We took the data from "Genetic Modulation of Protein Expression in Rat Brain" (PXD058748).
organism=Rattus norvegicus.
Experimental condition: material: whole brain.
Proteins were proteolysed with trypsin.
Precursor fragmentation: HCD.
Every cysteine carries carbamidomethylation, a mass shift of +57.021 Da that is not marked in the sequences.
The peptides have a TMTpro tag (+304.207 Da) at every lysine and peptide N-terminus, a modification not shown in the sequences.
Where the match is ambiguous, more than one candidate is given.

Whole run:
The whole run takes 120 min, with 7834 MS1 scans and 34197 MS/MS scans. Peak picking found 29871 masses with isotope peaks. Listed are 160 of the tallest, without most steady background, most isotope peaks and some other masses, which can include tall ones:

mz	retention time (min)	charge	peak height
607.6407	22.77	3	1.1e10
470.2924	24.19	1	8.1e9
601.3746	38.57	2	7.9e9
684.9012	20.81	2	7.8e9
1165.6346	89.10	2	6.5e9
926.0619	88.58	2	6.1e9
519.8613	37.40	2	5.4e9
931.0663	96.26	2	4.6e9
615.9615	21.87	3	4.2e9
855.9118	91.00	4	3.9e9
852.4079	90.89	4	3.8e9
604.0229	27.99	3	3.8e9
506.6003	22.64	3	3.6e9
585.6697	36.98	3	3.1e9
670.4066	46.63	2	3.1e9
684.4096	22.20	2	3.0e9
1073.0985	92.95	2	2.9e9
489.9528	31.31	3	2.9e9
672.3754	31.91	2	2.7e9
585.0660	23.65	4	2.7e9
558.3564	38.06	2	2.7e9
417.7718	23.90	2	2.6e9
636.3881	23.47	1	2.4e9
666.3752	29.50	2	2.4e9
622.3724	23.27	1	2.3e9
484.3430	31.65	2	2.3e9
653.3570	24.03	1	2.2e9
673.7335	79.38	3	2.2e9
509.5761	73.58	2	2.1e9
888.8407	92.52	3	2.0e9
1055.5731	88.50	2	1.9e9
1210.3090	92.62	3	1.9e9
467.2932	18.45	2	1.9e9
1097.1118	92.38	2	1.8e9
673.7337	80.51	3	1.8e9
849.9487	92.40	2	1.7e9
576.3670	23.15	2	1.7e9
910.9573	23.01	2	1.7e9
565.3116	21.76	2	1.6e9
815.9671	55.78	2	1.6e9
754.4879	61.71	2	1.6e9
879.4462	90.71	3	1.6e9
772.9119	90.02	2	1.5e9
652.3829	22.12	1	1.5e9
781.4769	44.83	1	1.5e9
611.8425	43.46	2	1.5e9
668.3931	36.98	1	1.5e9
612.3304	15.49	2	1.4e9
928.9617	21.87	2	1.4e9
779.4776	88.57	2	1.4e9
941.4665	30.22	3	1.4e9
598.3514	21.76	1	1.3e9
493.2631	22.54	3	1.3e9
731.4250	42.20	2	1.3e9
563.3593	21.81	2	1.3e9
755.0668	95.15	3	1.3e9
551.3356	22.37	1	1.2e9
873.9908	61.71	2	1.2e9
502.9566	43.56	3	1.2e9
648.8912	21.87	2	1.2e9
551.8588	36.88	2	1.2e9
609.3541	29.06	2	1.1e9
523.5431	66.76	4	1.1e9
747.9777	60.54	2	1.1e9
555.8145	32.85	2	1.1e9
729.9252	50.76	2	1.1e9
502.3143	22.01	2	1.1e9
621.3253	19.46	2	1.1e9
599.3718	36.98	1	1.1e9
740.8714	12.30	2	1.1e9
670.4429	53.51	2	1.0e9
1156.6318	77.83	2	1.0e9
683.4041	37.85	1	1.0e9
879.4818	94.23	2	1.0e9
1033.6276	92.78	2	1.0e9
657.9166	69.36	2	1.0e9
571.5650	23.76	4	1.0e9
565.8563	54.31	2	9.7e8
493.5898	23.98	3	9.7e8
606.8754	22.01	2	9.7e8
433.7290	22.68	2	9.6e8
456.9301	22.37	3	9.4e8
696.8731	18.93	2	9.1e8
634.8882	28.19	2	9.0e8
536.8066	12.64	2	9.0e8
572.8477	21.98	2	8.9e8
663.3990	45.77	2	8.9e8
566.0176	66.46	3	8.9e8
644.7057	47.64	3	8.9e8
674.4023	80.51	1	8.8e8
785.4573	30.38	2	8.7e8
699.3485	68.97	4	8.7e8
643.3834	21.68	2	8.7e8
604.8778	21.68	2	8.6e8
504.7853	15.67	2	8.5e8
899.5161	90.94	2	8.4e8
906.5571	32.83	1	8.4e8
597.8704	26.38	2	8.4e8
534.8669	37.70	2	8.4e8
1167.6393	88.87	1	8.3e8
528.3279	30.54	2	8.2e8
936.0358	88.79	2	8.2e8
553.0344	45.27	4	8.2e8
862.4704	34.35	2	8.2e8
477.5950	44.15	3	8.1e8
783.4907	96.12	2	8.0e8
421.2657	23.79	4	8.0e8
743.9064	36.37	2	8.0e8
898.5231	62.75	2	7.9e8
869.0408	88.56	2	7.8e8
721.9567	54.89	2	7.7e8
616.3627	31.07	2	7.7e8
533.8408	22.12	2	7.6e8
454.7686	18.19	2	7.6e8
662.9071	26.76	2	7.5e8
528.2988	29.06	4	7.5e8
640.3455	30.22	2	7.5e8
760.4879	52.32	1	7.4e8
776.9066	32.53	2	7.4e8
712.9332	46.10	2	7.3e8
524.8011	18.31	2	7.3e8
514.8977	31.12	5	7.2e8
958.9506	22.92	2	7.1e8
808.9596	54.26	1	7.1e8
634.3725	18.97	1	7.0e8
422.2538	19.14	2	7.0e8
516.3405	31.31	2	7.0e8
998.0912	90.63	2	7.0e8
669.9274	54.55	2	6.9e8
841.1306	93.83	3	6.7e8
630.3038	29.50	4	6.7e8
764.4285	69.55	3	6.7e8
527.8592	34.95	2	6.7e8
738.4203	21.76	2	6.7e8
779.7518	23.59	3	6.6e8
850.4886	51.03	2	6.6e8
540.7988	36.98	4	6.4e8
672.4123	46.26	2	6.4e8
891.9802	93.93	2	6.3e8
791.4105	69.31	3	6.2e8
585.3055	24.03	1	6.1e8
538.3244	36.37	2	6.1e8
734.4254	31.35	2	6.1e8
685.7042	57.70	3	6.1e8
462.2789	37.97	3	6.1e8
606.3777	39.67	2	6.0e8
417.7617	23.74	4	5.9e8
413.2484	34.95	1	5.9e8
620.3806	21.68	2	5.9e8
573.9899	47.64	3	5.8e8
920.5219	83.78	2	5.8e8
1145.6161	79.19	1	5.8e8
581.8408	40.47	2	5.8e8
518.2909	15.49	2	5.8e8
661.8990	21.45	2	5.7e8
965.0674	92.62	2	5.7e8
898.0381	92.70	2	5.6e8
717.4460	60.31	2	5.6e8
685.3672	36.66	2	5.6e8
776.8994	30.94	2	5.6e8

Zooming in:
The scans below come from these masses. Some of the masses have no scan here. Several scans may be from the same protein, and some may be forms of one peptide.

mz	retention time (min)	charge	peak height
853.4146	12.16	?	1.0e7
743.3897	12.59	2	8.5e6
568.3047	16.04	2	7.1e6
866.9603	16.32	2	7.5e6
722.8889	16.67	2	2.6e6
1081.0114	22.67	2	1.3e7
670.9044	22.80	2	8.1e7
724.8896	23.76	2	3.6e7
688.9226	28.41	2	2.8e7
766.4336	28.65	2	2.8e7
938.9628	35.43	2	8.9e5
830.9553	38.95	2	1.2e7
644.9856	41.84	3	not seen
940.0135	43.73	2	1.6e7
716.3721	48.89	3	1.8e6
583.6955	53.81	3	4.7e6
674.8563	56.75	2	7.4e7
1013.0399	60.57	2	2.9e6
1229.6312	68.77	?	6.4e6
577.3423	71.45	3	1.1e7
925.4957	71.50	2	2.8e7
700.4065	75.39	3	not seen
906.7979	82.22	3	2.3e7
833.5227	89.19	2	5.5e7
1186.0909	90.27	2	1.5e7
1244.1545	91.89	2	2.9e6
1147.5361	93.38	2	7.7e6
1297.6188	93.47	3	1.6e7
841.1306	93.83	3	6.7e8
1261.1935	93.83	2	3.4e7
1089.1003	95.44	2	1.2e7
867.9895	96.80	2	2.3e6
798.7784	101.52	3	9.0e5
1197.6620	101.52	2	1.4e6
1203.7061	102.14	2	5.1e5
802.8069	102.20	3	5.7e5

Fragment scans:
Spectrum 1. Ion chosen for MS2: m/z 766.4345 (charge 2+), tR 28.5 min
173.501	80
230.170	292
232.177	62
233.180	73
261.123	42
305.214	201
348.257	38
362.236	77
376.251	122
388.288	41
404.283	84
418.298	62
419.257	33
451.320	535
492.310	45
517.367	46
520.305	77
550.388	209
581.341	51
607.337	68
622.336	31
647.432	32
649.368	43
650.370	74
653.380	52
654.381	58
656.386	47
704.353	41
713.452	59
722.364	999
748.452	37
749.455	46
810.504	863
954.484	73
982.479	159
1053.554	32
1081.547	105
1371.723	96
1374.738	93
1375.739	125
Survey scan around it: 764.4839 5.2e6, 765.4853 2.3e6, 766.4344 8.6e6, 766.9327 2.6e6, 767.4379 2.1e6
Peaks accounted for:
- 722.364: b_5
- 810.504: y_4
- 451.320: y_1
- 550.388: y_2
- 305.214: intact tag
- 982.479: b_7
- 1081.547: b_8
- 362.236: b_1
- 520.305: b_3
- 954.484: a_7
- 607.337: b_4
- 713.452: y_3
- 492.310: a_3
- 261.123: PY internal
- 704.353: b_5-H2O
- 419.257: b_2
- 1053.554: a_8
Best hit: GGTSDPYVK
Confidence in the match: 99%
Source protein: Synaptotagmin-1 (Syt1, P21707) (or a close relative)

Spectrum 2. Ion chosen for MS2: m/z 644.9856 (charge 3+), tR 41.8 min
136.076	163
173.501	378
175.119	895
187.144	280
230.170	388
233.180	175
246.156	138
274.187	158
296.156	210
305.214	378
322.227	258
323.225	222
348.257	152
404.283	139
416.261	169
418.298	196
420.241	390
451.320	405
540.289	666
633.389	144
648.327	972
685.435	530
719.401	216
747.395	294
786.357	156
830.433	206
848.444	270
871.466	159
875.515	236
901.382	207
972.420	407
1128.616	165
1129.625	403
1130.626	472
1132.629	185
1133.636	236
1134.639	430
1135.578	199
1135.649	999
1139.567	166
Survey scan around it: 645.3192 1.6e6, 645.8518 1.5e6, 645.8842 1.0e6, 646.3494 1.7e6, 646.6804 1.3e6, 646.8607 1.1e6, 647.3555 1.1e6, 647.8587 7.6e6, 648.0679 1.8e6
Peaks accounted for:
- 648.327: b_4
- 175.119: y_1
- 540.289: y_4
- 972.420: y_8
- 420.241: b_1
- 305.214: intact tag
- 747.395: b_5
- 848.444: b_6
- 719.401: a_5
- 901.382: y_7
- 830.433: b_6-H2O
- 786.357: y_6
Best hit: DNGGVTIADMDHVER
Confidence in the match: 99%
Source protein: Ubiquitin-like modifier activating enzyme 7 (Uba7, A0A8I6G652)

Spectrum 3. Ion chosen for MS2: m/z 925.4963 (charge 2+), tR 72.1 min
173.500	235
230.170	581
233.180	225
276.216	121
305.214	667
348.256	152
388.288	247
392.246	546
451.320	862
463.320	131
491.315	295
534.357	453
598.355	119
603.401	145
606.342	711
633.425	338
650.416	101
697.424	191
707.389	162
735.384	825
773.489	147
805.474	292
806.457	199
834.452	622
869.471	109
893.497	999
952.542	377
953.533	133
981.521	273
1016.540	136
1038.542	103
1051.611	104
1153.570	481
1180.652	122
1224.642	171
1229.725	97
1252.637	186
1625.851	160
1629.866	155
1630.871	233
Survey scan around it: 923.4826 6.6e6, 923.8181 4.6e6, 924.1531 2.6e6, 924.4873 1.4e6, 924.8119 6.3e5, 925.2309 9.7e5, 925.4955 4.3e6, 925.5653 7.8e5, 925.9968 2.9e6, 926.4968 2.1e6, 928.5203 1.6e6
Peaks accounted for:
- 893.497: parent-CH4SO^2+
- 451.320: y_1
- 735.384: b_4
- 606.342: b_3
- 305.214: intact tag
- 834.452: b_5
- 392.246: b_1
- 1153.570: b_8
- 534.357: y_2-CH4SO
- 952.542: y_6-CH4SO
- 633.425: y_3-CH4SO
- 491.315: b_2
- 805.474: y_5-CH4SO
- 981.521: b_6
- 806.457: a_5
- 697.424: y_3
- 1252.637: b_9
- 1224.642: a_9
- 707.389: a_4
- 1016.540: y_6
- 953.533: a_6
- 463.320: a_2
- 1180.652: y_8-CH4SO
- 598.355: y_2
- 869.471: y_5
- 1051.611: y_7-CH4SO
- 1038.542: b_7
Best hit: SVDEVFGDVM[+15.9949]K
Confidence in the match: 99%
Source protein: UMP-CMP kinase (Cmpk1, Q4KM73)

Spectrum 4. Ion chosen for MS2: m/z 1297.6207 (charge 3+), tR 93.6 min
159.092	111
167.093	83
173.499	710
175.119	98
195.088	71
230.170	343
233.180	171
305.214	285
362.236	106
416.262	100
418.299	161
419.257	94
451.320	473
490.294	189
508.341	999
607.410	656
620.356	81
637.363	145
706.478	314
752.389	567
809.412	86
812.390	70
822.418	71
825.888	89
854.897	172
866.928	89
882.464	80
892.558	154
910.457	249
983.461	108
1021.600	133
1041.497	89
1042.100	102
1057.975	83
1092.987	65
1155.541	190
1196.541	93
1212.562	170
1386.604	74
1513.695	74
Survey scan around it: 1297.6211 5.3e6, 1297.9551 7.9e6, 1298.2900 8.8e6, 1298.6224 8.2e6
Peaks accounted for:
- 508.341: y_2
- 607.410: y_3
- 752.389: b_5
- 451.320: y_1
- 706.478: y_4
- 305.214: intact tag
- 910.457: b_7
- 1155.541: b_9
- 490.294: b_3
- 1212.562: b_10
- 892.558: y_5
- 637.363: b_4
- 1021.600: y_6
- 159.092: imm W
- 362.236: b_1
- 419.257: b_2
- 825.888: b_14^2+
- 1041.497: b_8
- 809.412: b_6
- 167.093: GH-CO internal
- 882.464: a_7
- 1513.695: b_13
- 195.088: GH internal
- 1092.987: b_20^2+
Best hit: GGAFDGTMNGPFGHGYGEGAGEGIDDVEWVVGK
Confidence in the match: 99%
Source protein: EH domain-containing protein 1 (Ehd1, Q641Z6)

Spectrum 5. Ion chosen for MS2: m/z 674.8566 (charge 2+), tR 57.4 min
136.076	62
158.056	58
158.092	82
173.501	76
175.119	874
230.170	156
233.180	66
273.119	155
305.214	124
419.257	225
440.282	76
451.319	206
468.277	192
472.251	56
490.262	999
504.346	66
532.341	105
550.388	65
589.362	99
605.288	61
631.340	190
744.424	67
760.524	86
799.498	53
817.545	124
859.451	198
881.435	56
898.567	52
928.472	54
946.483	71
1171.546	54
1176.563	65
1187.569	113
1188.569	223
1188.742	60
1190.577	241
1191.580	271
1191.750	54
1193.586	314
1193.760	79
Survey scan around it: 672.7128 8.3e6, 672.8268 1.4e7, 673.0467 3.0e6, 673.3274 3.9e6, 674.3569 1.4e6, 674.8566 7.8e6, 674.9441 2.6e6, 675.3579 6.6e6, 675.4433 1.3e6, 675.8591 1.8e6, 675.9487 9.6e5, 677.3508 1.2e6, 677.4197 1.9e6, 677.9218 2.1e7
Peaks accounted for:
- 490.262: y_4
- 175.119: y_1
- 859.451: b_4
- 468.277: b_1
- 631.340: b_2
- 273.119: y_2-NH3
- 305.214: intact tag
- 158.092: y_1-NH3
- 440.282: a_1
- 946.483: b_5
- 744.424: b_3
- 136.076: imm Y
- 605.288: y_5
- 472.251: y_4-H2O
- 881.435: y_7
- 928.472: b_5-H2O
Best hit: YYLDSLDR
Confidence in the match: 99%
Source protein: Guanine nucleotide-binding protein G(o) subunit alpha (Gnao1, P59215)

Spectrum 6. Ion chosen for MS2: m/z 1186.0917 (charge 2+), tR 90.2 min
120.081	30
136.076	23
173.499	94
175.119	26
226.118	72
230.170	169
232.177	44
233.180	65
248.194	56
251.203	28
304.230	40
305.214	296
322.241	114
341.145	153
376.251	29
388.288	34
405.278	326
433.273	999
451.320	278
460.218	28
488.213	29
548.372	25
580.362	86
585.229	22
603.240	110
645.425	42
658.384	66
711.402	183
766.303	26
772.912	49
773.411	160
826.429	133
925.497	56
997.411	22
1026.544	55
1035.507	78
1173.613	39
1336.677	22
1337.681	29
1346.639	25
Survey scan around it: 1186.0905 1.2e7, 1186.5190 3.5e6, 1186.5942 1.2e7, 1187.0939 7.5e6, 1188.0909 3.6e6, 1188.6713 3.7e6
Peaks accounted for:
- 433.273: b_1
- 405.278: a_1
- 305.214: intact tag
- 451.320: y_1
- 711.402: y_3
- 773.411: b_4
- 341.145: PQD internal
- 826.429: y_4
- 603.240: PQDFD internal
- 580.362: y_2
- 1035.507: b_6
- 226.118: PQ internal
- 658.384: b_3
- 925.497: y_5
- 1026.544: y_6
- 1173.613: y_7
- 120.081: imm F
- 1337.681: y_8 isotope
- 488.213: PQDF internal
- 766.303: PQDFDY internal
- 136.076: imm Y
- 1336.677: y_8
Best hit: QPQDFDYFTVDMEK
Confidence in the match: 99%
Source protein: Membrane-associated guanylate kinase, WW and PDZ domain-containing protein 2 (Magi2, O88382)

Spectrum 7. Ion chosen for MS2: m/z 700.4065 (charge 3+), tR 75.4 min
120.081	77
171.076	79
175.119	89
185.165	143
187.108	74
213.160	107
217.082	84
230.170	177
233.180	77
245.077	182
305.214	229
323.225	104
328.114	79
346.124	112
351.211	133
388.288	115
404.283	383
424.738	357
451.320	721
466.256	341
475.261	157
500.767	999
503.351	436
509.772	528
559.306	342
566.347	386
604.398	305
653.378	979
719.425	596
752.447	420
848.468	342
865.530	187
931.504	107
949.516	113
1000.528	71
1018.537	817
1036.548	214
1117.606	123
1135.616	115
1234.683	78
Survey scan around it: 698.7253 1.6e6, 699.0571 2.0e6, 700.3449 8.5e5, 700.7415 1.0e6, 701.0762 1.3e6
Peaks accounted for:
- 653.378: y_3
- 1018.537: b_7-H2O
- 451.320: y_1
- 719.425: b_4
- 503.351: b_2
- 752.447: y_4
- 566.347: y_2
- 404.283: b_1
- 848.468: b_5
- 604.398: b_3
- 305.214: intact tag
- 1036.548: b_7
- 865.530: y_5
- 245.077: DE internal
- 185.165: VL-CO internal
- 1117.606: b_8-H2O
- 1135.616: b_8
- 949.516: b_6
- 346.124: TDE internal
- 213.160: VL internal
- 931.504: b_6-H2O
- 217.082: TD internal
- 328.114: TDE-H2O internal
- 1234.683: b_9
- 187.108: SV internal
Best hit: VVTDETSVVLVSDK
Confidence in the match: 99%
Source protein: Ankyrin 1 (Ank1, A0A8I5ZJ94)

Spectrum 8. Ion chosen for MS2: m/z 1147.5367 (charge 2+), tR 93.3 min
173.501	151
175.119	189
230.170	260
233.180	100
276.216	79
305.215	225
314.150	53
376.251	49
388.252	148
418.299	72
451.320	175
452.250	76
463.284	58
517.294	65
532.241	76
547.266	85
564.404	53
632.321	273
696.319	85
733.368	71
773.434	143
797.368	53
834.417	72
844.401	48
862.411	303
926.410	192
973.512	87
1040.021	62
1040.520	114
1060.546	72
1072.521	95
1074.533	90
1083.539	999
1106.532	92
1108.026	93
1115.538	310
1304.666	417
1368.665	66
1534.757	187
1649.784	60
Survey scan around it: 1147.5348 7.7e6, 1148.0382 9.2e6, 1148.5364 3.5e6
Peaks accounted for:
- 1304.666: y_12-CH4SO
- 1115.538: parent-CH4SO^2+
- 862.411: b_5-CH4SO
- 632.321: b_3-CH4SO
- 305.215: intact tag
- 926.410: b_5
- 175.119: y_1
- 1534.757: y_14-CH4SO
- 773.434: y_7-CH4SO
- 1106.532: y_10-H2O
- 973.512: y_9-CH4SO
- 696.319: b_3
- 547.266: y_5-CH4SO
- 452.250: b_1
- 1060.546: y_10-CH4SO
- 733.368: b_4-CH4SO
- 1368.665: y_12
- 517.294: b_2-CH4SO
- 1649.784: y_15-CH4SO
- 797.368: b_4
Best hit: M[+15.9949]EDTEPFSAELLSAM[+15.9949]MR
Confidence in the match: 45%
Not ruled out: M[+15.9949]EDTEPFSAELLSAMM[+15.9949]R, 45%
The site of the modification is ambiguous.
Source protein: Guanine nucleotide-binding protein G(o) subunit alpha (Gnao1, P59215)

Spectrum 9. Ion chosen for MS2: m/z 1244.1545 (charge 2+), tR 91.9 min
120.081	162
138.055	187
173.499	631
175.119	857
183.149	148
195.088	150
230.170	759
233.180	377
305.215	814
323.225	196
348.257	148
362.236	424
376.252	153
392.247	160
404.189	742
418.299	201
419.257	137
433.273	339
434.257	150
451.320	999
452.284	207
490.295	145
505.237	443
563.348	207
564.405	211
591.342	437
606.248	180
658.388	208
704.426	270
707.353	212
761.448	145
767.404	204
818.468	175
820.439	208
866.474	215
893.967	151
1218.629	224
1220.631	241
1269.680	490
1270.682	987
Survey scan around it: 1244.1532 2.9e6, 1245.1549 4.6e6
Peaks accounted for:
- 175.119: y_1
- 305.215: intact tag
- 404.189: y_3
- 1269.680: y_12
- 591.342: b_4
- 362.236: b_1
- 433.273: b_2
- 704.426: b_5
- 1218.629: b_11
- 452.284: PLAGL internal
- 563.348: a_4
- 606.248: y_5
- 818.468: b_7
- 490.295: b_3
- 761.448: b_6
Best hit: GAGTLGGPSTDPLAGLVLSDNDR
Confidence in the match: 99%
Source protein: Mitogen-activated protein kinase 7 (Mapk7, P0C865)

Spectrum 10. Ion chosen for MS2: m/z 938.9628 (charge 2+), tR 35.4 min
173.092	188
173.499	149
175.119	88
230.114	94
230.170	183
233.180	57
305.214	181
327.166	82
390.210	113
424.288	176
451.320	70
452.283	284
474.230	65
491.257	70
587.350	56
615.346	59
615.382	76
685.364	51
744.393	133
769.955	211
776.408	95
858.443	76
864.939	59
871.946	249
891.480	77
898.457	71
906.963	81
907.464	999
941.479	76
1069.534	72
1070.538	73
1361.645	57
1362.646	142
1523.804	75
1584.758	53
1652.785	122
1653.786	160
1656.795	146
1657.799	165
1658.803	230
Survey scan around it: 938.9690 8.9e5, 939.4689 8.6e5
Peaks accounted for:
- 452.283: b_1
- 305.214: intact tag
- 424.288: a_1
- 744.393: b_3
- 390.210: y_4
- 230.114: TAG internal
- 175.119: y_1
- 906.963: parent-CH4SO^2+
- 858.443: y_9
- 941.479: y_10-CH4SO
- 1070.538: y_11-CH4SO isotope
- 1069.534: y_11-CH4SO
- 491.257: y_5
- 474.230: y_5-NH3
- 615.346: b_2
- 1361.645: y_13-CH4SO
- 587.350: a_2
Best hit: FYEQM[+15.9949]NGPVTAGSR
Confidence in the match: 99%
Source protein: Isoform 2 of Elongation factor 1-delta (Eef1d, Q68FR9-2) (or a close relative)

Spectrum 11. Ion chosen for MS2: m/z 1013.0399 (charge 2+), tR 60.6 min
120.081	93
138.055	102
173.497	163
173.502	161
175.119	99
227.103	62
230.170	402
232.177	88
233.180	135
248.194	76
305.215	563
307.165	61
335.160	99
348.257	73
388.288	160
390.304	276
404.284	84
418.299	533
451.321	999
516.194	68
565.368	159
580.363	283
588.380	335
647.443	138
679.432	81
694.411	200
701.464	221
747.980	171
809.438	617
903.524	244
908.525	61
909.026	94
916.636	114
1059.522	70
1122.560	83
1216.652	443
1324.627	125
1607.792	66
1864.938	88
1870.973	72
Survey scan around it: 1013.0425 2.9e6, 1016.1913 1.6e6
Peaks accounted for:
- 451.321: y_1
- 809.438: b_4
- 305.215: intact tag
- 418.299: b_1
- 1216.652: y_8
- 588.380: y_2
- 390.304: a_1
- 903.524: y_5
- 701.464: y_3
- 694.411: b_3
- 565.368: b_2
- 1324.627: b_9
- 120.081: imm F
- 1122.560: b_7
- 516.194: PTDSD internal
- 1607.792: y_11
Best hit: IFEDPTDSDLHK
Confidence in the match: 99%
Source protein: RAS protein activator like 2 (Rasal2, A0A8I6ABU3)

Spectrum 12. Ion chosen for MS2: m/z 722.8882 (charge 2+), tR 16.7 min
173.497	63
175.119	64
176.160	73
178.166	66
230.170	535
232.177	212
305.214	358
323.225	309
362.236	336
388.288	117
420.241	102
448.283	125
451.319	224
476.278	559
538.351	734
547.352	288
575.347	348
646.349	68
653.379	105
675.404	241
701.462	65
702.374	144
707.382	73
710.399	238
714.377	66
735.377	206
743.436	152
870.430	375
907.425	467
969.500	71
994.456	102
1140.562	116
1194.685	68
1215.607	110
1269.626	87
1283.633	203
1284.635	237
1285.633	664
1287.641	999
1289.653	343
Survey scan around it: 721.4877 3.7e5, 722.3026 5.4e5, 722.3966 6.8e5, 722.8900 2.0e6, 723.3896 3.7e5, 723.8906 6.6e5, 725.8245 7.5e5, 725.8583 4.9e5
Peaks accounted for:
- 538.351: y_2
- 476.278: b_2
- 907.425: b_6
- 870.430: y_5
- 305.214: intact tag
- 575.347: b_3
- 362.236: b_1
- 547.352: a_3
- 710.399: y_4
- 451.319: y_1
- 735.377: b_4
- 448.283: a_2
- 653.379: y_3
- 994.456: b_7
- 707.382: a_4
- 969.500: y_6
- 714.377: parent-NH3^2+
Best hit: GNVCGDSK
Confidence in the match: 99%
Source protein: Elongation factor 1-alpha 2 (Eef1a2, P62632)

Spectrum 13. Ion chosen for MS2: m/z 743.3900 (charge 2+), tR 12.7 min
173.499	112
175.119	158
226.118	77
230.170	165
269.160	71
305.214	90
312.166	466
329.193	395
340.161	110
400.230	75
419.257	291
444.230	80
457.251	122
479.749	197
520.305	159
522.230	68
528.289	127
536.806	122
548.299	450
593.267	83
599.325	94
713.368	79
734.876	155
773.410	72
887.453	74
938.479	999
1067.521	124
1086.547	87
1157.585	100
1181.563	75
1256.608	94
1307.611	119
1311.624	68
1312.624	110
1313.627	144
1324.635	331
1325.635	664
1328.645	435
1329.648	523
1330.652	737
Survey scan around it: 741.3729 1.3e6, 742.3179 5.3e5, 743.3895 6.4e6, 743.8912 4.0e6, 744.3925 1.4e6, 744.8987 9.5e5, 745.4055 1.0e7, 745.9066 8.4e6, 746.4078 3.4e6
Peaks accounted for:
- 938.479: y_10
- 312.166: y_3-NH3
- 548.299: b_2
- 329.193: y_3
- 419.257: b_1
- 520.305: a_2
- 175.119: y_1
- 734.876: parent-NH3^2+
- 528.289: y_6
- 1067.521: y_11
- 457.251: y_5
- 340.161: PQN internal
- 1157.585: b_9
- 599.325: y_7
- 305.214: intact tag
- 1086.547: b_8
- 713.368: y_8
- 226.118: PQ internal
- 400.230: y_4
- 887.453: b_5
- 773.410: b_4
Best hit: NEPQNAAGAPGR
Confidence in the match: 99%
Source protein: small monomeric GTPase (Rab5c, F7ERX6)

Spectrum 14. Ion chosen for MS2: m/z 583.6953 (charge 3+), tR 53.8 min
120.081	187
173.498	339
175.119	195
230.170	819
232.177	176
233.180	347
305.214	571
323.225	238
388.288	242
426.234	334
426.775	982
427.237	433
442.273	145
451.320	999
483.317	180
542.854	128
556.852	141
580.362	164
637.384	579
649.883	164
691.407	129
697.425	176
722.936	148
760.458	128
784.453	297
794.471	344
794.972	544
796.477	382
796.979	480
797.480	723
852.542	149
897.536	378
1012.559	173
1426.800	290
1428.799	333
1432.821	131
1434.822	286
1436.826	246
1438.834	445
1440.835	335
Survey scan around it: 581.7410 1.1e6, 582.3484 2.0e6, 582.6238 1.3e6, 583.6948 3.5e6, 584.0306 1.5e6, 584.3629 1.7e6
Peaks accounted for:
- 451.320: y_1
- 426.775: b_2^2+
- 637.384: y_3
- 305.214: intact tag
- 897.536: y_5
- 784.453: y_4
- 120.081: imm F
- 483.317: b_3^2+
- 1012.559: y_6
- 649.883: b_6^2+
- 580.362: y_2
- 852.542: b_2
- 556.852: b_4^2+
Best hit: KDLFGEK
Confidence in the match: 99%
Source protein: Guanine nucleotide-binding protein G(o) subunit alpha (Gnao1, P59215)

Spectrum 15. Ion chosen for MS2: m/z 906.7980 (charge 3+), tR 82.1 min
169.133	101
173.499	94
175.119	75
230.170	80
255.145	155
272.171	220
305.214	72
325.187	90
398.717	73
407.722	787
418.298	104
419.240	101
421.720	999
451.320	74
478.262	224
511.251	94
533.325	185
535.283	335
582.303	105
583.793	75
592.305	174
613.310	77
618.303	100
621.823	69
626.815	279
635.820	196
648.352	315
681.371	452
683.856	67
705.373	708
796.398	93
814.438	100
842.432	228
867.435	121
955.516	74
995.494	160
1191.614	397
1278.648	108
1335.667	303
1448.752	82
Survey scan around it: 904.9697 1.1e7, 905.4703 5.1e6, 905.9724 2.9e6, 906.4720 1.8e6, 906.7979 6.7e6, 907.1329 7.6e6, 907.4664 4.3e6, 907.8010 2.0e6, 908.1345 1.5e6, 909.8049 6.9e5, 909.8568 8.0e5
Peaks accounted for:
- 421.720: b_5^2+
- 705.373: b_4
- 681.371: y_5
- 1191.614: y_10
- 535.283: b_7^2+
- 648.352: b_3
- 1335.667: y_12
- 626.815: b_9-H2O^2+
- 842.432: b_5
- 478.262: b_6^2+
- 272.171: y_2
- 635.820: b_9^2+
- 533.325: b_2
- 592.305: b_8^2+
- 995.494: y_8
- 255.145: y_2-NH3
- 867.435: y_7
- 1278.648: y_11
- 582.303: y_4
- 418.298: b_1
- 419.240: y_3
- 814.438: a_5
- 511.251: PVQAD internal
- 796.398: y_6
- 325.187: PVQ internal
- 1448.752: y_13
- 175.119: y_1
- 583.793: b_8-NH3^2+
- 955.516: b_6
- 305.214: intact tag
Best hit: LDDGHLNNSLGSPVQADVYFPR
Confidence in the match: 99%
Source protein: Galectin (Lgalsl, B4F7A3)

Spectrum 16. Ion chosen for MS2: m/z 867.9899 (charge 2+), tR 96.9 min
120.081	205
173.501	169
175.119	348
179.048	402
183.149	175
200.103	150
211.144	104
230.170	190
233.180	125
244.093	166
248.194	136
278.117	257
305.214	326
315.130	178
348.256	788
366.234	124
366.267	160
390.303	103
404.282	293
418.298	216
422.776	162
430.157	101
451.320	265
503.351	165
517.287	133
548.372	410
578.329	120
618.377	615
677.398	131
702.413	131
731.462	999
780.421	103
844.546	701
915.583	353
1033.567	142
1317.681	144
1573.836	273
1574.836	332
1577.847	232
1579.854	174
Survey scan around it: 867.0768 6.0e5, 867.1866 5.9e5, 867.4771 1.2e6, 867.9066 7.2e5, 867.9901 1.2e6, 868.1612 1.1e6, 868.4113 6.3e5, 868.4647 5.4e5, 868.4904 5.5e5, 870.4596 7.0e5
Peaks accounted for:
- 175.119: y_1
- 305.214: intact tag
- 418.298: b_1
- 1317.681: y_11
- 1033.567: b_6
- 677.398: b_3
- 702.413: y_6
- 578.329: b_2
- 390.303: a_1
Best hit: LCVLNEILATER
Confidence in the match: 90%
Source protein: Phosphatidylinositol 3,4,5-trisphosphate-dependent Rac exchanger 1 protein (Prex1, A0A8I6GLR6)

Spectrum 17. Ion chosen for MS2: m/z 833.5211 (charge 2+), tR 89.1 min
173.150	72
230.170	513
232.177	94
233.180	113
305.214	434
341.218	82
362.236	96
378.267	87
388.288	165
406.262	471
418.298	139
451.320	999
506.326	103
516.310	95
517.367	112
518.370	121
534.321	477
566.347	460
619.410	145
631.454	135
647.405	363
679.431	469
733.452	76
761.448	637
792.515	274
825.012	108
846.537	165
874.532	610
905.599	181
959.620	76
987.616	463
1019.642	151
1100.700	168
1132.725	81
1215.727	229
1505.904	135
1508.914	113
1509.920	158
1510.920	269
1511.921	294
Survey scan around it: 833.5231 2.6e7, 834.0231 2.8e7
Peaks accounted for:
- 451.320: y_1
- 761.448: b_4
- 874.532: b_5
- 534.321: b_2
- 406.262: b_1
- 679.431: y_3
- 987.616: b_6
- 566.347: y_2
- 305.214: intact tag
- 647.405: b_3
- 792.515: y_4
- 1215.727: b_8
- 905.599: y_5
- 1100.700: b_7
- 846.537: a_5
- 1019.642: y_6
- 619.410: a_3
- 825.012: parent-NH3^2+
- 506.326: a_2
- 516.310: b_2-H2O
- 378.267: a_1
- 341.218: LNL internal
- 1132.725: y_7
- 959.620: a_6
- 733.452: a_4
Best hit: TQLNLLLDK
Confidence in the match: 99%
Source protein: Unconventional myosin-VI (Myo6, A0A8I6ACM8)

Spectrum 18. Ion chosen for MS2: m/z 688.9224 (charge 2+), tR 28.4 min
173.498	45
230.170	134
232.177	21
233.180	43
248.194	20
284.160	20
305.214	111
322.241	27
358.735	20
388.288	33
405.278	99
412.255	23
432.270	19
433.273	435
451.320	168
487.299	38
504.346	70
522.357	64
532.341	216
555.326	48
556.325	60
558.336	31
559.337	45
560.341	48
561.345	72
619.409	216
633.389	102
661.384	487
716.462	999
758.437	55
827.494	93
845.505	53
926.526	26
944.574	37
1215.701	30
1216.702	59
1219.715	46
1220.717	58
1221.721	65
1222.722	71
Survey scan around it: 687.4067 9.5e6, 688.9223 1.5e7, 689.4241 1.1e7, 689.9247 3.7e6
Peaks accounted for:
- 716.462: y_4
- 661.384: b_3
- 433.273: b_1
- 619.409: y_3
- 532.341: b_2
- 451.320: y_1
- 305.214: intact tag
- 633.389: a_3
- 405.278: a_1
- 827.494: y_5-H2O
- 504.346: a_2
- 522.357: y_2
- 758.437: b_4
- 845.505: y_5
- 944.574: y_6
- 926.526: b_6
- 358.735: y_4^2+
Best hit: QVEPPAK
Confidence in the match: 99%
Source protein: Isoform 2 of Elongation factor 1-delta (Eef1d, Q68FR9-2) (or a close relative)

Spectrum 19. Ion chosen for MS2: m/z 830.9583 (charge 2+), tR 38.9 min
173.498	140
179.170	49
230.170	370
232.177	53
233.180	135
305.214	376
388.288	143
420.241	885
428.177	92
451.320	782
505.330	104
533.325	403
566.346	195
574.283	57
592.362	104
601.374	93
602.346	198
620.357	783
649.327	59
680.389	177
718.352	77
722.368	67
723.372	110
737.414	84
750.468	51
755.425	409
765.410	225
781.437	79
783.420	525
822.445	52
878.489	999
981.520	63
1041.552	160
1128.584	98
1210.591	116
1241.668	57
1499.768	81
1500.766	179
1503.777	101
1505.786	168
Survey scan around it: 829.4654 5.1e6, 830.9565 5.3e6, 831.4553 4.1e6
Peaks accounted for:
- 878.489: y_5
- 420.241: b_1
- 620.357: b_3
- 451.320: y_1
- 783.420: b_4
- 755.425: a_4
- 533.325: b_2
- 305.214: intact tag
- 765.410: b_4-H2O
- 602.346: b_3-H2O
- 566.346: y_2
- 680.389: y_3
- 1041.552: y_6
- 1210.591: b_8
- 592.362: a_3
- 505.330: a_2
- 1128.584: y_7
- 428.177: PTND internal
- 781.437: y_4
- 981.520: b_6
- 1241.668: y_8
- 822.445: parent-NH3^2+
Best hit: DLSYPTNDK
Confidence in the match: 99%
Source protein: TBC1 domain family member 4 (Tbc1d4, D3ZGN0)

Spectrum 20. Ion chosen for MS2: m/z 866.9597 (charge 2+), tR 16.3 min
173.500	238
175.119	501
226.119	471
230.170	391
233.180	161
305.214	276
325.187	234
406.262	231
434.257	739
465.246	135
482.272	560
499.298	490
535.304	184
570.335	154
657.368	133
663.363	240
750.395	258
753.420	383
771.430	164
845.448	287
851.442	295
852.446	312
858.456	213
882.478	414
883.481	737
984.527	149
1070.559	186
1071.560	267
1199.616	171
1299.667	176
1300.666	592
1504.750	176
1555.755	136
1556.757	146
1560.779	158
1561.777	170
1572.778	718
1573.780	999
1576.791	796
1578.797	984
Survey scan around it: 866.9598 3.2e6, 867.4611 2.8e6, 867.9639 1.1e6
Peaks accounted for:
- 434.257: b_1
- 482.272: y_4-NH3
- 175.119: y_1
- 499.298: y_4
- 882.478: y_8
- 852.446: b_5 isotope
- 851.442: b_5
- 305.214: intact tag
- 750.395: b_4
- 663.363: b_3
- 325.187: PQV internal
- 406.262: a_1
- 1070.559: y_10
- 535.304: b_2
- 1299.667: y_12
- 570.335: y_5
- 657.368: y_6
Best hit: ETQSTPQSAPQVR
Confidence in the match: 99%
Source protein: RAS protein activator like 2 (Rasal2, A0A8I6ABU3)

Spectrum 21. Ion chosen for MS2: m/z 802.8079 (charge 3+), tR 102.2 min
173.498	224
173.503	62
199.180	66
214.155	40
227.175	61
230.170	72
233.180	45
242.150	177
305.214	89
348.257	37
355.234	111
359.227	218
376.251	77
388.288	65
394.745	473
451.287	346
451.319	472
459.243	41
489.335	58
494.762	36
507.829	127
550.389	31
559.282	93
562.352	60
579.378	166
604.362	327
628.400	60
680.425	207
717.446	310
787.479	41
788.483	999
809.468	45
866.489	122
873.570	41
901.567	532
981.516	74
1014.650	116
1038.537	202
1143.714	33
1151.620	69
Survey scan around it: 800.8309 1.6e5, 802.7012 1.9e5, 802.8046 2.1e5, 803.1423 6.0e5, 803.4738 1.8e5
Peaks accounted for:
- 788.483: b_5
- 901.567: b_6
- 451.319: y_1
- 604.362: b_3
- 717.446: b_4
- 680.425: y_3
- 1038.537: y_7
- 242.150: LQ internal
- 579.378: y_2
- 866.489: y_5
- 1014.650: b_7
- 355.234: LLQ internal
- 305.214: intact tag
- 376.251: b_1
- 981.516: y_6
- 1151.620: y_8
- 199.180: LL-CO internal
- 227.175: LL internal
- 562.352: y_2-NH3
- 489.335: b_2
- 809.468: y_4
- 873.570: a_6
- 214.155: LQ-CO internal
- 348.257: a_1
Best hit: AIDLALLQLLGDGETQK
Confidence in the match: 99%
Source protein: Glutamate receptor ionotropic, NMDA 2C (Grin2c, Q00961)

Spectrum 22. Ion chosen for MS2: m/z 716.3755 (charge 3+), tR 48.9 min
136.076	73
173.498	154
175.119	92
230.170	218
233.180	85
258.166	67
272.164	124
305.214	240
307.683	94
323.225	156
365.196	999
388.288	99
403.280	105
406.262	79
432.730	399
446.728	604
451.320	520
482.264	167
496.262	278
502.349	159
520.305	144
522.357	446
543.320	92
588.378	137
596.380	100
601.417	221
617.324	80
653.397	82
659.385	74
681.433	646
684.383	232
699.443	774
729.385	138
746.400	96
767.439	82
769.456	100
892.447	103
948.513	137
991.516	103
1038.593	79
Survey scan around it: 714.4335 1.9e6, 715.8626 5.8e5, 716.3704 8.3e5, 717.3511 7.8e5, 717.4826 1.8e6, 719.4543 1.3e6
Peaks accounted for:
- 365.196: b_4^2+
- 446.728: b_5^2+
- 451.320: y_1
- 522.357: y_2
- 496.262: b_6^2+
- 305.214: intact tag
- 729.385: b_4
- 272.164: b_2^2+
- 991.516: b_6
- 892.447: b_5
- 307.683: b_3^2+
- 543.320: b_2
- 767.439: y_4
- 653.397: y_3
- 617.324: b_8^2+
- 406.262: b_1
- 136.076: imm Y
Best hit: THADYVLEM[+15.9949]NMAK
Confidence in the match: 99%
Source protein: Thimet oligopeptidase (Thop1, P24155)

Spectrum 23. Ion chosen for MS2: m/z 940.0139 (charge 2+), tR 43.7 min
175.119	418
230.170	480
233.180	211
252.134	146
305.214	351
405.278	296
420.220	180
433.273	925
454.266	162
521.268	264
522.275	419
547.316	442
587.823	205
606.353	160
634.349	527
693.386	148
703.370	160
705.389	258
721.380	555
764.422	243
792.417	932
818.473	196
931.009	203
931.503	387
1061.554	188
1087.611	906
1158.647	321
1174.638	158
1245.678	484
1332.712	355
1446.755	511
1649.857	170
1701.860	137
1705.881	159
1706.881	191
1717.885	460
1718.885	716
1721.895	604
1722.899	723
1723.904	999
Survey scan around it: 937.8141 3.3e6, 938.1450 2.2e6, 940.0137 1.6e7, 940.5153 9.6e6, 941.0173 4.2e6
Peaks accounted for:
- 792.417: b_5
- 433.273: b_1
- 1087.611: y_11
- 721.380: b_4
- 634.349: b_3
- 1446.755: y_15
- 1245.678: b_10
- 547.316: b_2
- 175.119: y_1
- 931.503: parent-NH3^2+
- 1332.712: y_14
- 305.214: intact tag
- 1158.647: y_12
- 405.278: a_1
- 521.268: y_5
- 705.389: y_7
- 764.422: a_5
- 931.009: parent-H2O^2+
- 818.473: y_8
- 1061.554: b_8
- 420.220: y_4
- 454.266: PTALA internal
- 703.370: b_4-H2O
- 606.353: a_3
- 1174.638: b_9
- 693.386: a_4
Best hit: QNSSAPTALALTSASR
Confidence in the match: 99%
Source protein: Centrosomal protein 170 (Cep170, A0A0G2K315)

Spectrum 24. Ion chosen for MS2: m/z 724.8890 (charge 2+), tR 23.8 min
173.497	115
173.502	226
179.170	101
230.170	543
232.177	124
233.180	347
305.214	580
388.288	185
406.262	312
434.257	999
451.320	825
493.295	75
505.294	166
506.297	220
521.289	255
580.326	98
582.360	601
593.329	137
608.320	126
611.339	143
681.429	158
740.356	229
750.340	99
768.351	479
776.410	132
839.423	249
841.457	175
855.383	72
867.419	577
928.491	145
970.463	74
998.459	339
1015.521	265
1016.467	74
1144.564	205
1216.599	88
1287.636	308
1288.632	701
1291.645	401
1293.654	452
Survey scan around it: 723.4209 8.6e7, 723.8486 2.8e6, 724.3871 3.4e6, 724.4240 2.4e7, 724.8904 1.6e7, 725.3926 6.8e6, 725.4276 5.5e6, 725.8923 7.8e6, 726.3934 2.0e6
Peaks accounted for:
- 434.257: b_1
- 451.320: y_1
- 582.360: y_2
- 305.214: intact tag
- 867.419: b_5
- 768.351: b_4
- 998.459: b_6
- 406.262: a_1
- 1015.521: y_6
- 521.289: b_2
- 839.423: a_5
- 740.356: a_4
- 841.457: y_4
- 681.429: y_3
- 928.491: y_5
- 608.320: b_3
- 750.340: b_4-H2O
- 580.326: a_3
- 493.295: a_2
- 970.463: a_6
Best hit: ESSCVMK
Confidence in the match: 99%
Source protein: Voltage-dependent calcium channel subunit alpha-2/delta-2 (Cacna2d2, Q8CFG6)

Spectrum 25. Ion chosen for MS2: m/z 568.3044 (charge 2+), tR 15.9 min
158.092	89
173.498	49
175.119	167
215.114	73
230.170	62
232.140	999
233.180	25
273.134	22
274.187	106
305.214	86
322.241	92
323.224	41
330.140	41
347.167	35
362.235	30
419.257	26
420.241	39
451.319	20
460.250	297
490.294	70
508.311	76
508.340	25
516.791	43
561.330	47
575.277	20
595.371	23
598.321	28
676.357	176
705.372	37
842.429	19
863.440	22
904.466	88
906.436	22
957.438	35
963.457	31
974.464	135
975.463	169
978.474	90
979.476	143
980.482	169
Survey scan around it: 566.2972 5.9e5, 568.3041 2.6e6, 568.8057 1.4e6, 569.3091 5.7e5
Peaks accounted for:
- 232.140: y_2
- 460.250: y_4
- 676.357: b_5
- 175.119: y_1
- 158.092: y_1-NH3
- 904.466: b_7
- 305.214: intact tag
- 215.114: y_2-NH3
- 490.294: b_3
- 561.330: b_4
- 330.140: y_3-NH3
- 347.167: y_3
- 362.235: b_1
- 419.257: b_2
- 575.277: y_5
Best hit: GGAADLDGR
Confidence in the match: 99%
Source protein: InaD-like protein (Patj, F1MAD2)

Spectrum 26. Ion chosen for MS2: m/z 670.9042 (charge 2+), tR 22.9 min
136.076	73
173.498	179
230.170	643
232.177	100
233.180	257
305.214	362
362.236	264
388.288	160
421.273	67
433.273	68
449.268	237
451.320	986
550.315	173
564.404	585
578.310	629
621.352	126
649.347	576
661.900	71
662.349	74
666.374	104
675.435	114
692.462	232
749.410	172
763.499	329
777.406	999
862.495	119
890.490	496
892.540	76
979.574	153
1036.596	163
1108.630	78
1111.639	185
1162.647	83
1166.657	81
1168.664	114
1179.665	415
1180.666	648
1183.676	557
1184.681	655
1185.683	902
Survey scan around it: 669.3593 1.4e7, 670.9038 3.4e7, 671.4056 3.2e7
Peaks accounted for:
- 777.406: b_5
- 451.320: y_1
- 578.310: b_3
- 564.404: y_2
- 649.347: b_4
- 890.490: b_6
- 305.214: intact tag
- 763.499: y_4
- 362.236: b_1
- 449.268: b_2
- 692.462: y_3
- 550.315: a_3
- 749.410: a_5
- 979.574: y_6
- 621.352: a_4
- 862.495: a_6
- 675.435: y_3-NH3
- 892.540: y_5
- 661.900: parent-H2O^2+
- 421.273: a_2
Best hit: GSEAQLK
Confidence in the match: 99%
Source protein: 1,4-alpha-glucan branching enzyme (Gbe1, A0A0G2JTB2)

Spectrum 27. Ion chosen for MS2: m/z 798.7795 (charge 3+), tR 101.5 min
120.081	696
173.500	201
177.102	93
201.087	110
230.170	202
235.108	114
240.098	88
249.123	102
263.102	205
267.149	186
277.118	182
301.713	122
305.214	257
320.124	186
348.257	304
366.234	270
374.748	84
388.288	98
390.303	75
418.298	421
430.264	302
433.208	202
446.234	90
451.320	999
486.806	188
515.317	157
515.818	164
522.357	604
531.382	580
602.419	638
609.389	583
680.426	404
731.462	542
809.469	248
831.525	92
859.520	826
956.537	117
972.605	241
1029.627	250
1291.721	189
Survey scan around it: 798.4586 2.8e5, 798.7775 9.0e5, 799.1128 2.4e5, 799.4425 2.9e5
Peaks accounted for:
- 451.320: y_1
- 859.520: b_5
- 120.081: imm F
- 602.419: b_3
- 522.357: y_2
- 609.389: y_3
- 531.382: b_2
- 731.462: b_4
- 418.298: b_1
- 680.426: y_4
- 305.214: intact tag
- 1029.627: b_7
- 809.469: y_5
- 972.605: b_6
- 263.102: FD internal
- 433.208: LGFD internal
- 1291.721: b_9
- 320.124: GFD internal
- 277.118: FE internal
- 956.537: y_6
- 235.108: FD-CO internal
- 201.087: AE internal
- 249.123: FE-CO internal
- 831.525: a_5
- 390.303: a_1
Best hit: LLAEQLGFDFFEASAK
Confidence in the match: 99%
Source protein: Ras-related protein Rab-3B (Rab3b, Q63941)

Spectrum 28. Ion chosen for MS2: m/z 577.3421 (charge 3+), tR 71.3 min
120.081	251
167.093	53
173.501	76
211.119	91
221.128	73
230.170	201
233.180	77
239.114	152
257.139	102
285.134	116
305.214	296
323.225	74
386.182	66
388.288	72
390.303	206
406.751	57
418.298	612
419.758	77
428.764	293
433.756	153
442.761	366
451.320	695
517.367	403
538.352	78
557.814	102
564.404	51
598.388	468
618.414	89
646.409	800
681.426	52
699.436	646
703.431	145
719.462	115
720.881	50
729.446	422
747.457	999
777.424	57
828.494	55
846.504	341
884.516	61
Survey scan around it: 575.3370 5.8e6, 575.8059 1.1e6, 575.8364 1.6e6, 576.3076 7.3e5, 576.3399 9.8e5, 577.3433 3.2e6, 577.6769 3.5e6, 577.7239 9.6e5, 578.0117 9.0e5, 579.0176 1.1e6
Peaks accounted for:
- 747.457: b_4
- 646.409: b_3
- 451.320: y_1
- 418.298: b_1
- 729.446: b_4-H2O
- 305.214: intact tag
- 390.303: a_1
- 719.462: a_4
- 618.414: a_3
- 538.352: y_2
Best hit: LDLTSGTLSSK
Confidence in the match: 40%
Not ruled out: anything else, 60%
Source protein: Centrosomal protein 350 (Cep350, D3ZCA4), if the peptide is right

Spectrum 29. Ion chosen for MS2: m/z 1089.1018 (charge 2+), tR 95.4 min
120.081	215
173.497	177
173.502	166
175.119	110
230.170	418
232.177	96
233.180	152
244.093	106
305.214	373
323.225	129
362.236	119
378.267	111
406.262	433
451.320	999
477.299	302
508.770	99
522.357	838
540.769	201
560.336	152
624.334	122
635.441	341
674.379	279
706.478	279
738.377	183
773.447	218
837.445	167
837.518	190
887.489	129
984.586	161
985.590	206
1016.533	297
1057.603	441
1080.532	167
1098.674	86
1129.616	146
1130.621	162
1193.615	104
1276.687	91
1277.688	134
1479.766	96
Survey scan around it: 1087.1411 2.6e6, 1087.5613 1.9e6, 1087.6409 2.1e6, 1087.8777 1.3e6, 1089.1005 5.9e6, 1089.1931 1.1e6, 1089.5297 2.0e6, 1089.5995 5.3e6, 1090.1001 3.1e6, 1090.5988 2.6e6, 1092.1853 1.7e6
Peaks accounted for:
- 451.320: y_1
- 522.357: y_2
- 406.262: b_1
- 305.214: intact tag
- 635.441: y_3
- 477.299: b_2
- 1016.533: b_7-CH4SO
- 706.478: y_4
- 674.379: b_4-CH4SO
- 773.447: b_5-CH4SO
- 120.081: imm F
- 837.518: y_5
- 738.377: b_4
- 1080.532: b_7
- 837.445: b_5
- 1130.621: b_8-CH4SO isotope
- 984.586: y_6
- 560.336: b_3-CH4SO
- 1129.616: b_8-CH4SO
- 1277.688: b_9-CH4SO isotope
- 887.489: b_6-CH4SO
- 624.334: b_3
- 378.267: a_1
- 244.093: NE internal
- 1193.615: b_8
- 1276.687: b_9-CH4SO
Best hit: TAM[+15.9949]NVNEIFMAIAK
Confidence in the match: 95%
Source protein: small monomeric GTPase (Rab5c, F7ERX6)

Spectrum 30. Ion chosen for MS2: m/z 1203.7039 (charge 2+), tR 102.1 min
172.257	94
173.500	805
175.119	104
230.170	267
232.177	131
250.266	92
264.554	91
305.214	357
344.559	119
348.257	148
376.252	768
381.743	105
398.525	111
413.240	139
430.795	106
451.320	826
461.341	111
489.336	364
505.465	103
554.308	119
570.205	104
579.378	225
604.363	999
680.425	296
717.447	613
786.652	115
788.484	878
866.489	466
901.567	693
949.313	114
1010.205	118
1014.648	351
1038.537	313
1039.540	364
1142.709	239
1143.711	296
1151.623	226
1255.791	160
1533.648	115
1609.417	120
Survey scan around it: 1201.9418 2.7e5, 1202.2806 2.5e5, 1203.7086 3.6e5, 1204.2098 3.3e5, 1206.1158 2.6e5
Same neutral mass as scan 21, in a different charge state and at about the same time. Shared peaks include that scan's b_6, b_7, y_1, y_2, y_3, y_5, y_7 and y_8.
Peaks accounted for:
- 604.363: b_3
- 788.484: b_5
- 451.320: y_1
- 376.252: b_1
- 901.567: b_6
- 717.447: b_4
- 866.489: y_5
- 489.336: b_2
- 1039.540: y_7 isotope
- 305.214: intact tag
- 1014.648: b_7
- 1038.537: y_7
- 680.425: y_3
- 1143.711: b_8 isotope
- 1142.709: b_8
- 1151.623: y_8
- 579.378: y_2
- 1255.791: b_9
- 348.257: a_1
- 413.240: IDLA internal
- 461.341: a_2
Best hit: AIDLALLQLLGDGETQK
Confidence in the match: 99%
Source protein: Glutamate receptor ionotropic, NMDA 2C (Grin2c, Q00961)

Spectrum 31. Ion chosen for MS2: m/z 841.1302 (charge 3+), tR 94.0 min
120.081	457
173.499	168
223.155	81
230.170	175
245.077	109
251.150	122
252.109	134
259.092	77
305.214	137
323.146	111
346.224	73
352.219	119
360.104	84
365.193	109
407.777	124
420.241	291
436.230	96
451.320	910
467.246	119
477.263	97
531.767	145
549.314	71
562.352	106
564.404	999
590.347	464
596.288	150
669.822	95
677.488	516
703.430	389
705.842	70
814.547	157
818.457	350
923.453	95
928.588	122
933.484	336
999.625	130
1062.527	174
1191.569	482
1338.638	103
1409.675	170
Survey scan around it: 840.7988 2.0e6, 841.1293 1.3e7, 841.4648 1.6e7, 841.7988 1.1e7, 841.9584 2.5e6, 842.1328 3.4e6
Peaks accounted for:
- 564.404: y_2
- 451.320: y_1
- 677.488: y_3
- 1191.569: b_8
- 590.347: b_3
- 120.081: imm F
- 703.430: b_4
- 818.457: b_5
- 933.484: b_6
- 420.241: b_1
- 1062.527: b_7
- 1409.675: b_10
- 814.547: y_4
- 305.214: intact tag
- 252.109: NH internal
- 999.625: y_6
- 407.777: y_4^2+
- 928.588: y_5
- 251.150: HL internal
- 323.146: ANH internal
- 365.193: NHL internal
- 245.077: DE internal
- 562.352: a_3
- 1338.638: b_9
- 477.263: b_2
- 436.230: LANH internal
- 360.104: DDE internal
- 223.155: HL-CO internal
- 259.092: EE internal
Best hit: DGLLDDEEFALANHLIK
Confidence in the match: 99%
Source protein: EH domain-containing protein 1 (Ehd1, Q641Z6)

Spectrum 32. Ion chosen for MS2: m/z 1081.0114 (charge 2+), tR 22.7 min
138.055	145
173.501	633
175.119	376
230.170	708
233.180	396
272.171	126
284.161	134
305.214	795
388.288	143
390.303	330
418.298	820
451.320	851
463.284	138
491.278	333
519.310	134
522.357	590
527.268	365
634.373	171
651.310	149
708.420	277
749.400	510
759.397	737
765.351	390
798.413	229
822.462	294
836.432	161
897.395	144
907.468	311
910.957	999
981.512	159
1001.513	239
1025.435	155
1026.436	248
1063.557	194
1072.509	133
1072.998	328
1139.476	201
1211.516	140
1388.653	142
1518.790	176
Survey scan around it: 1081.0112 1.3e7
Peaks accounted for:
- 451.320: y_1
- 305.214: intact tag
- 522.357: y_2
- 765.351: b_4
- 491.278: b_2
- 822.462: y_5
- 708.420: y_4
- 1139.476: b_7
- 634.373: y_3-NH3
- 1025.435: b_6
- 651.310: b_3
- 463.284: a_2
Best hit: GECNMENAENGEAK
Confidence in the match: 99%
Source protein: High mobility group nucleosome-binding domain-containing protein 5 (Hmgn5, B4F777)

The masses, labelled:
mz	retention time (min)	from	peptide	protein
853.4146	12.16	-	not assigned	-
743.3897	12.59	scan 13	NEPQNAAGAPGR	Rab5c
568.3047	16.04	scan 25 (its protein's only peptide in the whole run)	GGAADLDGR	Patj (rests on one peptide)
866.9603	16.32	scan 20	ETQSTPQSAPQVR	Rasal2
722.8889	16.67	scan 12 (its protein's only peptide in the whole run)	GNVCGDSK	Eef1a2 (rests on one peptide)
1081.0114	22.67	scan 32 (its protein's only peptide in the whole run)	GECNMENAENGEAK	Hmgn5 (rests on one peptide)
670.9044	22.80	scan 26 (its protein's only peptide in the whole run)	GSEAQLK	Gbe1 (rests on one peptide)
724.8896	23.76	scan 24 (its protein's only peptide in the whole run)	ESSCVMK	Cacna2d2 (rests on one peptide)
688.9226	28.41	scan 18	QVEPPAK	Eef1d (or a close relative)
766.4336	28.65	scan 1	GGTSDPYVK	Syt1 (or a close relative)
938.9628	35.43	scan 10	FYEQM[+15.9949]NGPVTAGSR	Eef1d (or a close relative)
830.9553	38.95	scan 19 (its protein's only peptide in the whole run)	DLSYPTNDK	Tbc1d4 (rests on one peptide)
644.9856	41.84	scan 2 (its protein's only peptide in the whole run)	DNGGVTIADMDHVER	Uba7 (rests on one peptide)
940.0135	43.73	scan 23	QNSSAPTALALTSASR	Cep170
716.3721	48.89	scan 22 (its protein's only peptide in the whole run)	THADYVLEM[+15.9949]NMAK	Thop1 (rests on one peptide)
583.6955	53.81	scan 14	KDLFGEK	Gnao1
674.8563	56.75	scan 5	YYLDSLDR	Gnao1
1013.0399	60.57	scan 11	IFEDPTDSDLHK	Rasal2
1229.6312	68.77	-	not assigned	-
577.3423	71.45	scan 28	LDLTSGTLSSK (only a guess)	Cep350, if the peptide is right
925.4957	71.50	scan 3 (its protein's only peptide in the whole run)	SVDEVFGDVM[+15.9949]K	Cmpk1 (rests on one peptide)
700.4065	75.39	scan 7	VVTDETSVVLVSDK	Ank1
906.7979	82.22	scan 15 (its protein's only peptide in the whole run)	LDDGHLNNSLGSPVQADVYFPR	Lgalsl (rests on one peptide)
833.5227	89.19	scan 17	TQLNLLLDK	Myo6
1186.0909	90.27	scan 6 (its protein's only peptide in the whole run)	QPQDFDYFTVDMEK	Magi2 (rests on one peptide)
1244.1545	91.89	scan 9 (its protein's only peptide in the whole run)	GAGTLGGPSTDPLAGLVLSDNDR	Mapk7 (rests on one peptide)
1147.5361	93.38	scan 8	M[+15.9949]EDTEPFSAELLSAM[+15.9949]MR (site uncertain)	Gnao1
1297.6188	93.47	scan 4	GGAFDGTMNGPFGHGYGEGAGEGIDDVEWVVGK	Ehd1
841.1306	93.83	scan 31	DGLLDDEEFALANHLIK	Ehd1
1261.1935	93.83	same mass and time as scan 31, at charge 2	DGLLDDEEFALANHLIK	Ehd1
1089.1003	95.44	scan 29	TAM[+15.9949]NVNEIFMAIAK	Rab5c
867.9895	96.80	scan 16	LCVLNEILATER	Prex1
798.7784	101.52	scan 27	LLAEQLGFDFFEASAK	Rab3b
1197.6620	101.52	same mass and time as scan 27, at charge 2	LLAEQLGFDFFEASAK	Rab3b
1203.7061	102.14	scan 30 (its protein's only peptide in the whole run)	AIDLALLQLLGDGETQK	Grin2c (rests on one peptide)
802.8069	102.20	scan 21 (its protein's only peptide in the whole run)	AIDLALLQLLGDGETQK	Grin2c (rests on one peptide)

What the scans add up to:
- Scans 4 and 31: 2 peptides of EH domain-containing protein 1 (Ehd1, Q641Z6). These scans cover residues 411-443 and 493-509 of its 534 residues.
- Scans 5, 8 and 14: 3 peptides of Guanine nucleotide-binding protein G(o) subunit alpha (Gnao1, P59215). These scans cover residues 114-130, 155-162 and 272-278 of its 354 residues.
- Scans 10 and 18: 2 peptides of Isoform 2 of Elongation factor 1-delta (Eef1d, Q68FR9-2). These scans cover residues 394-407 and 506-512 of its 650 residues. Each could also come from a close relative.
- Scans 11 and 20: 2 peptides of RAS protein activator like 2 (Rasal2, A0A8I6ABU3). These scans cover residues 789-800 and 891-903 of its 1332 residues.
- Scans 13 and 29: 2 peptides of small monomeric GTPase (Rab5c, F7ERX6). These scans cover residues 167-180 and 185-196 of its 216 residues.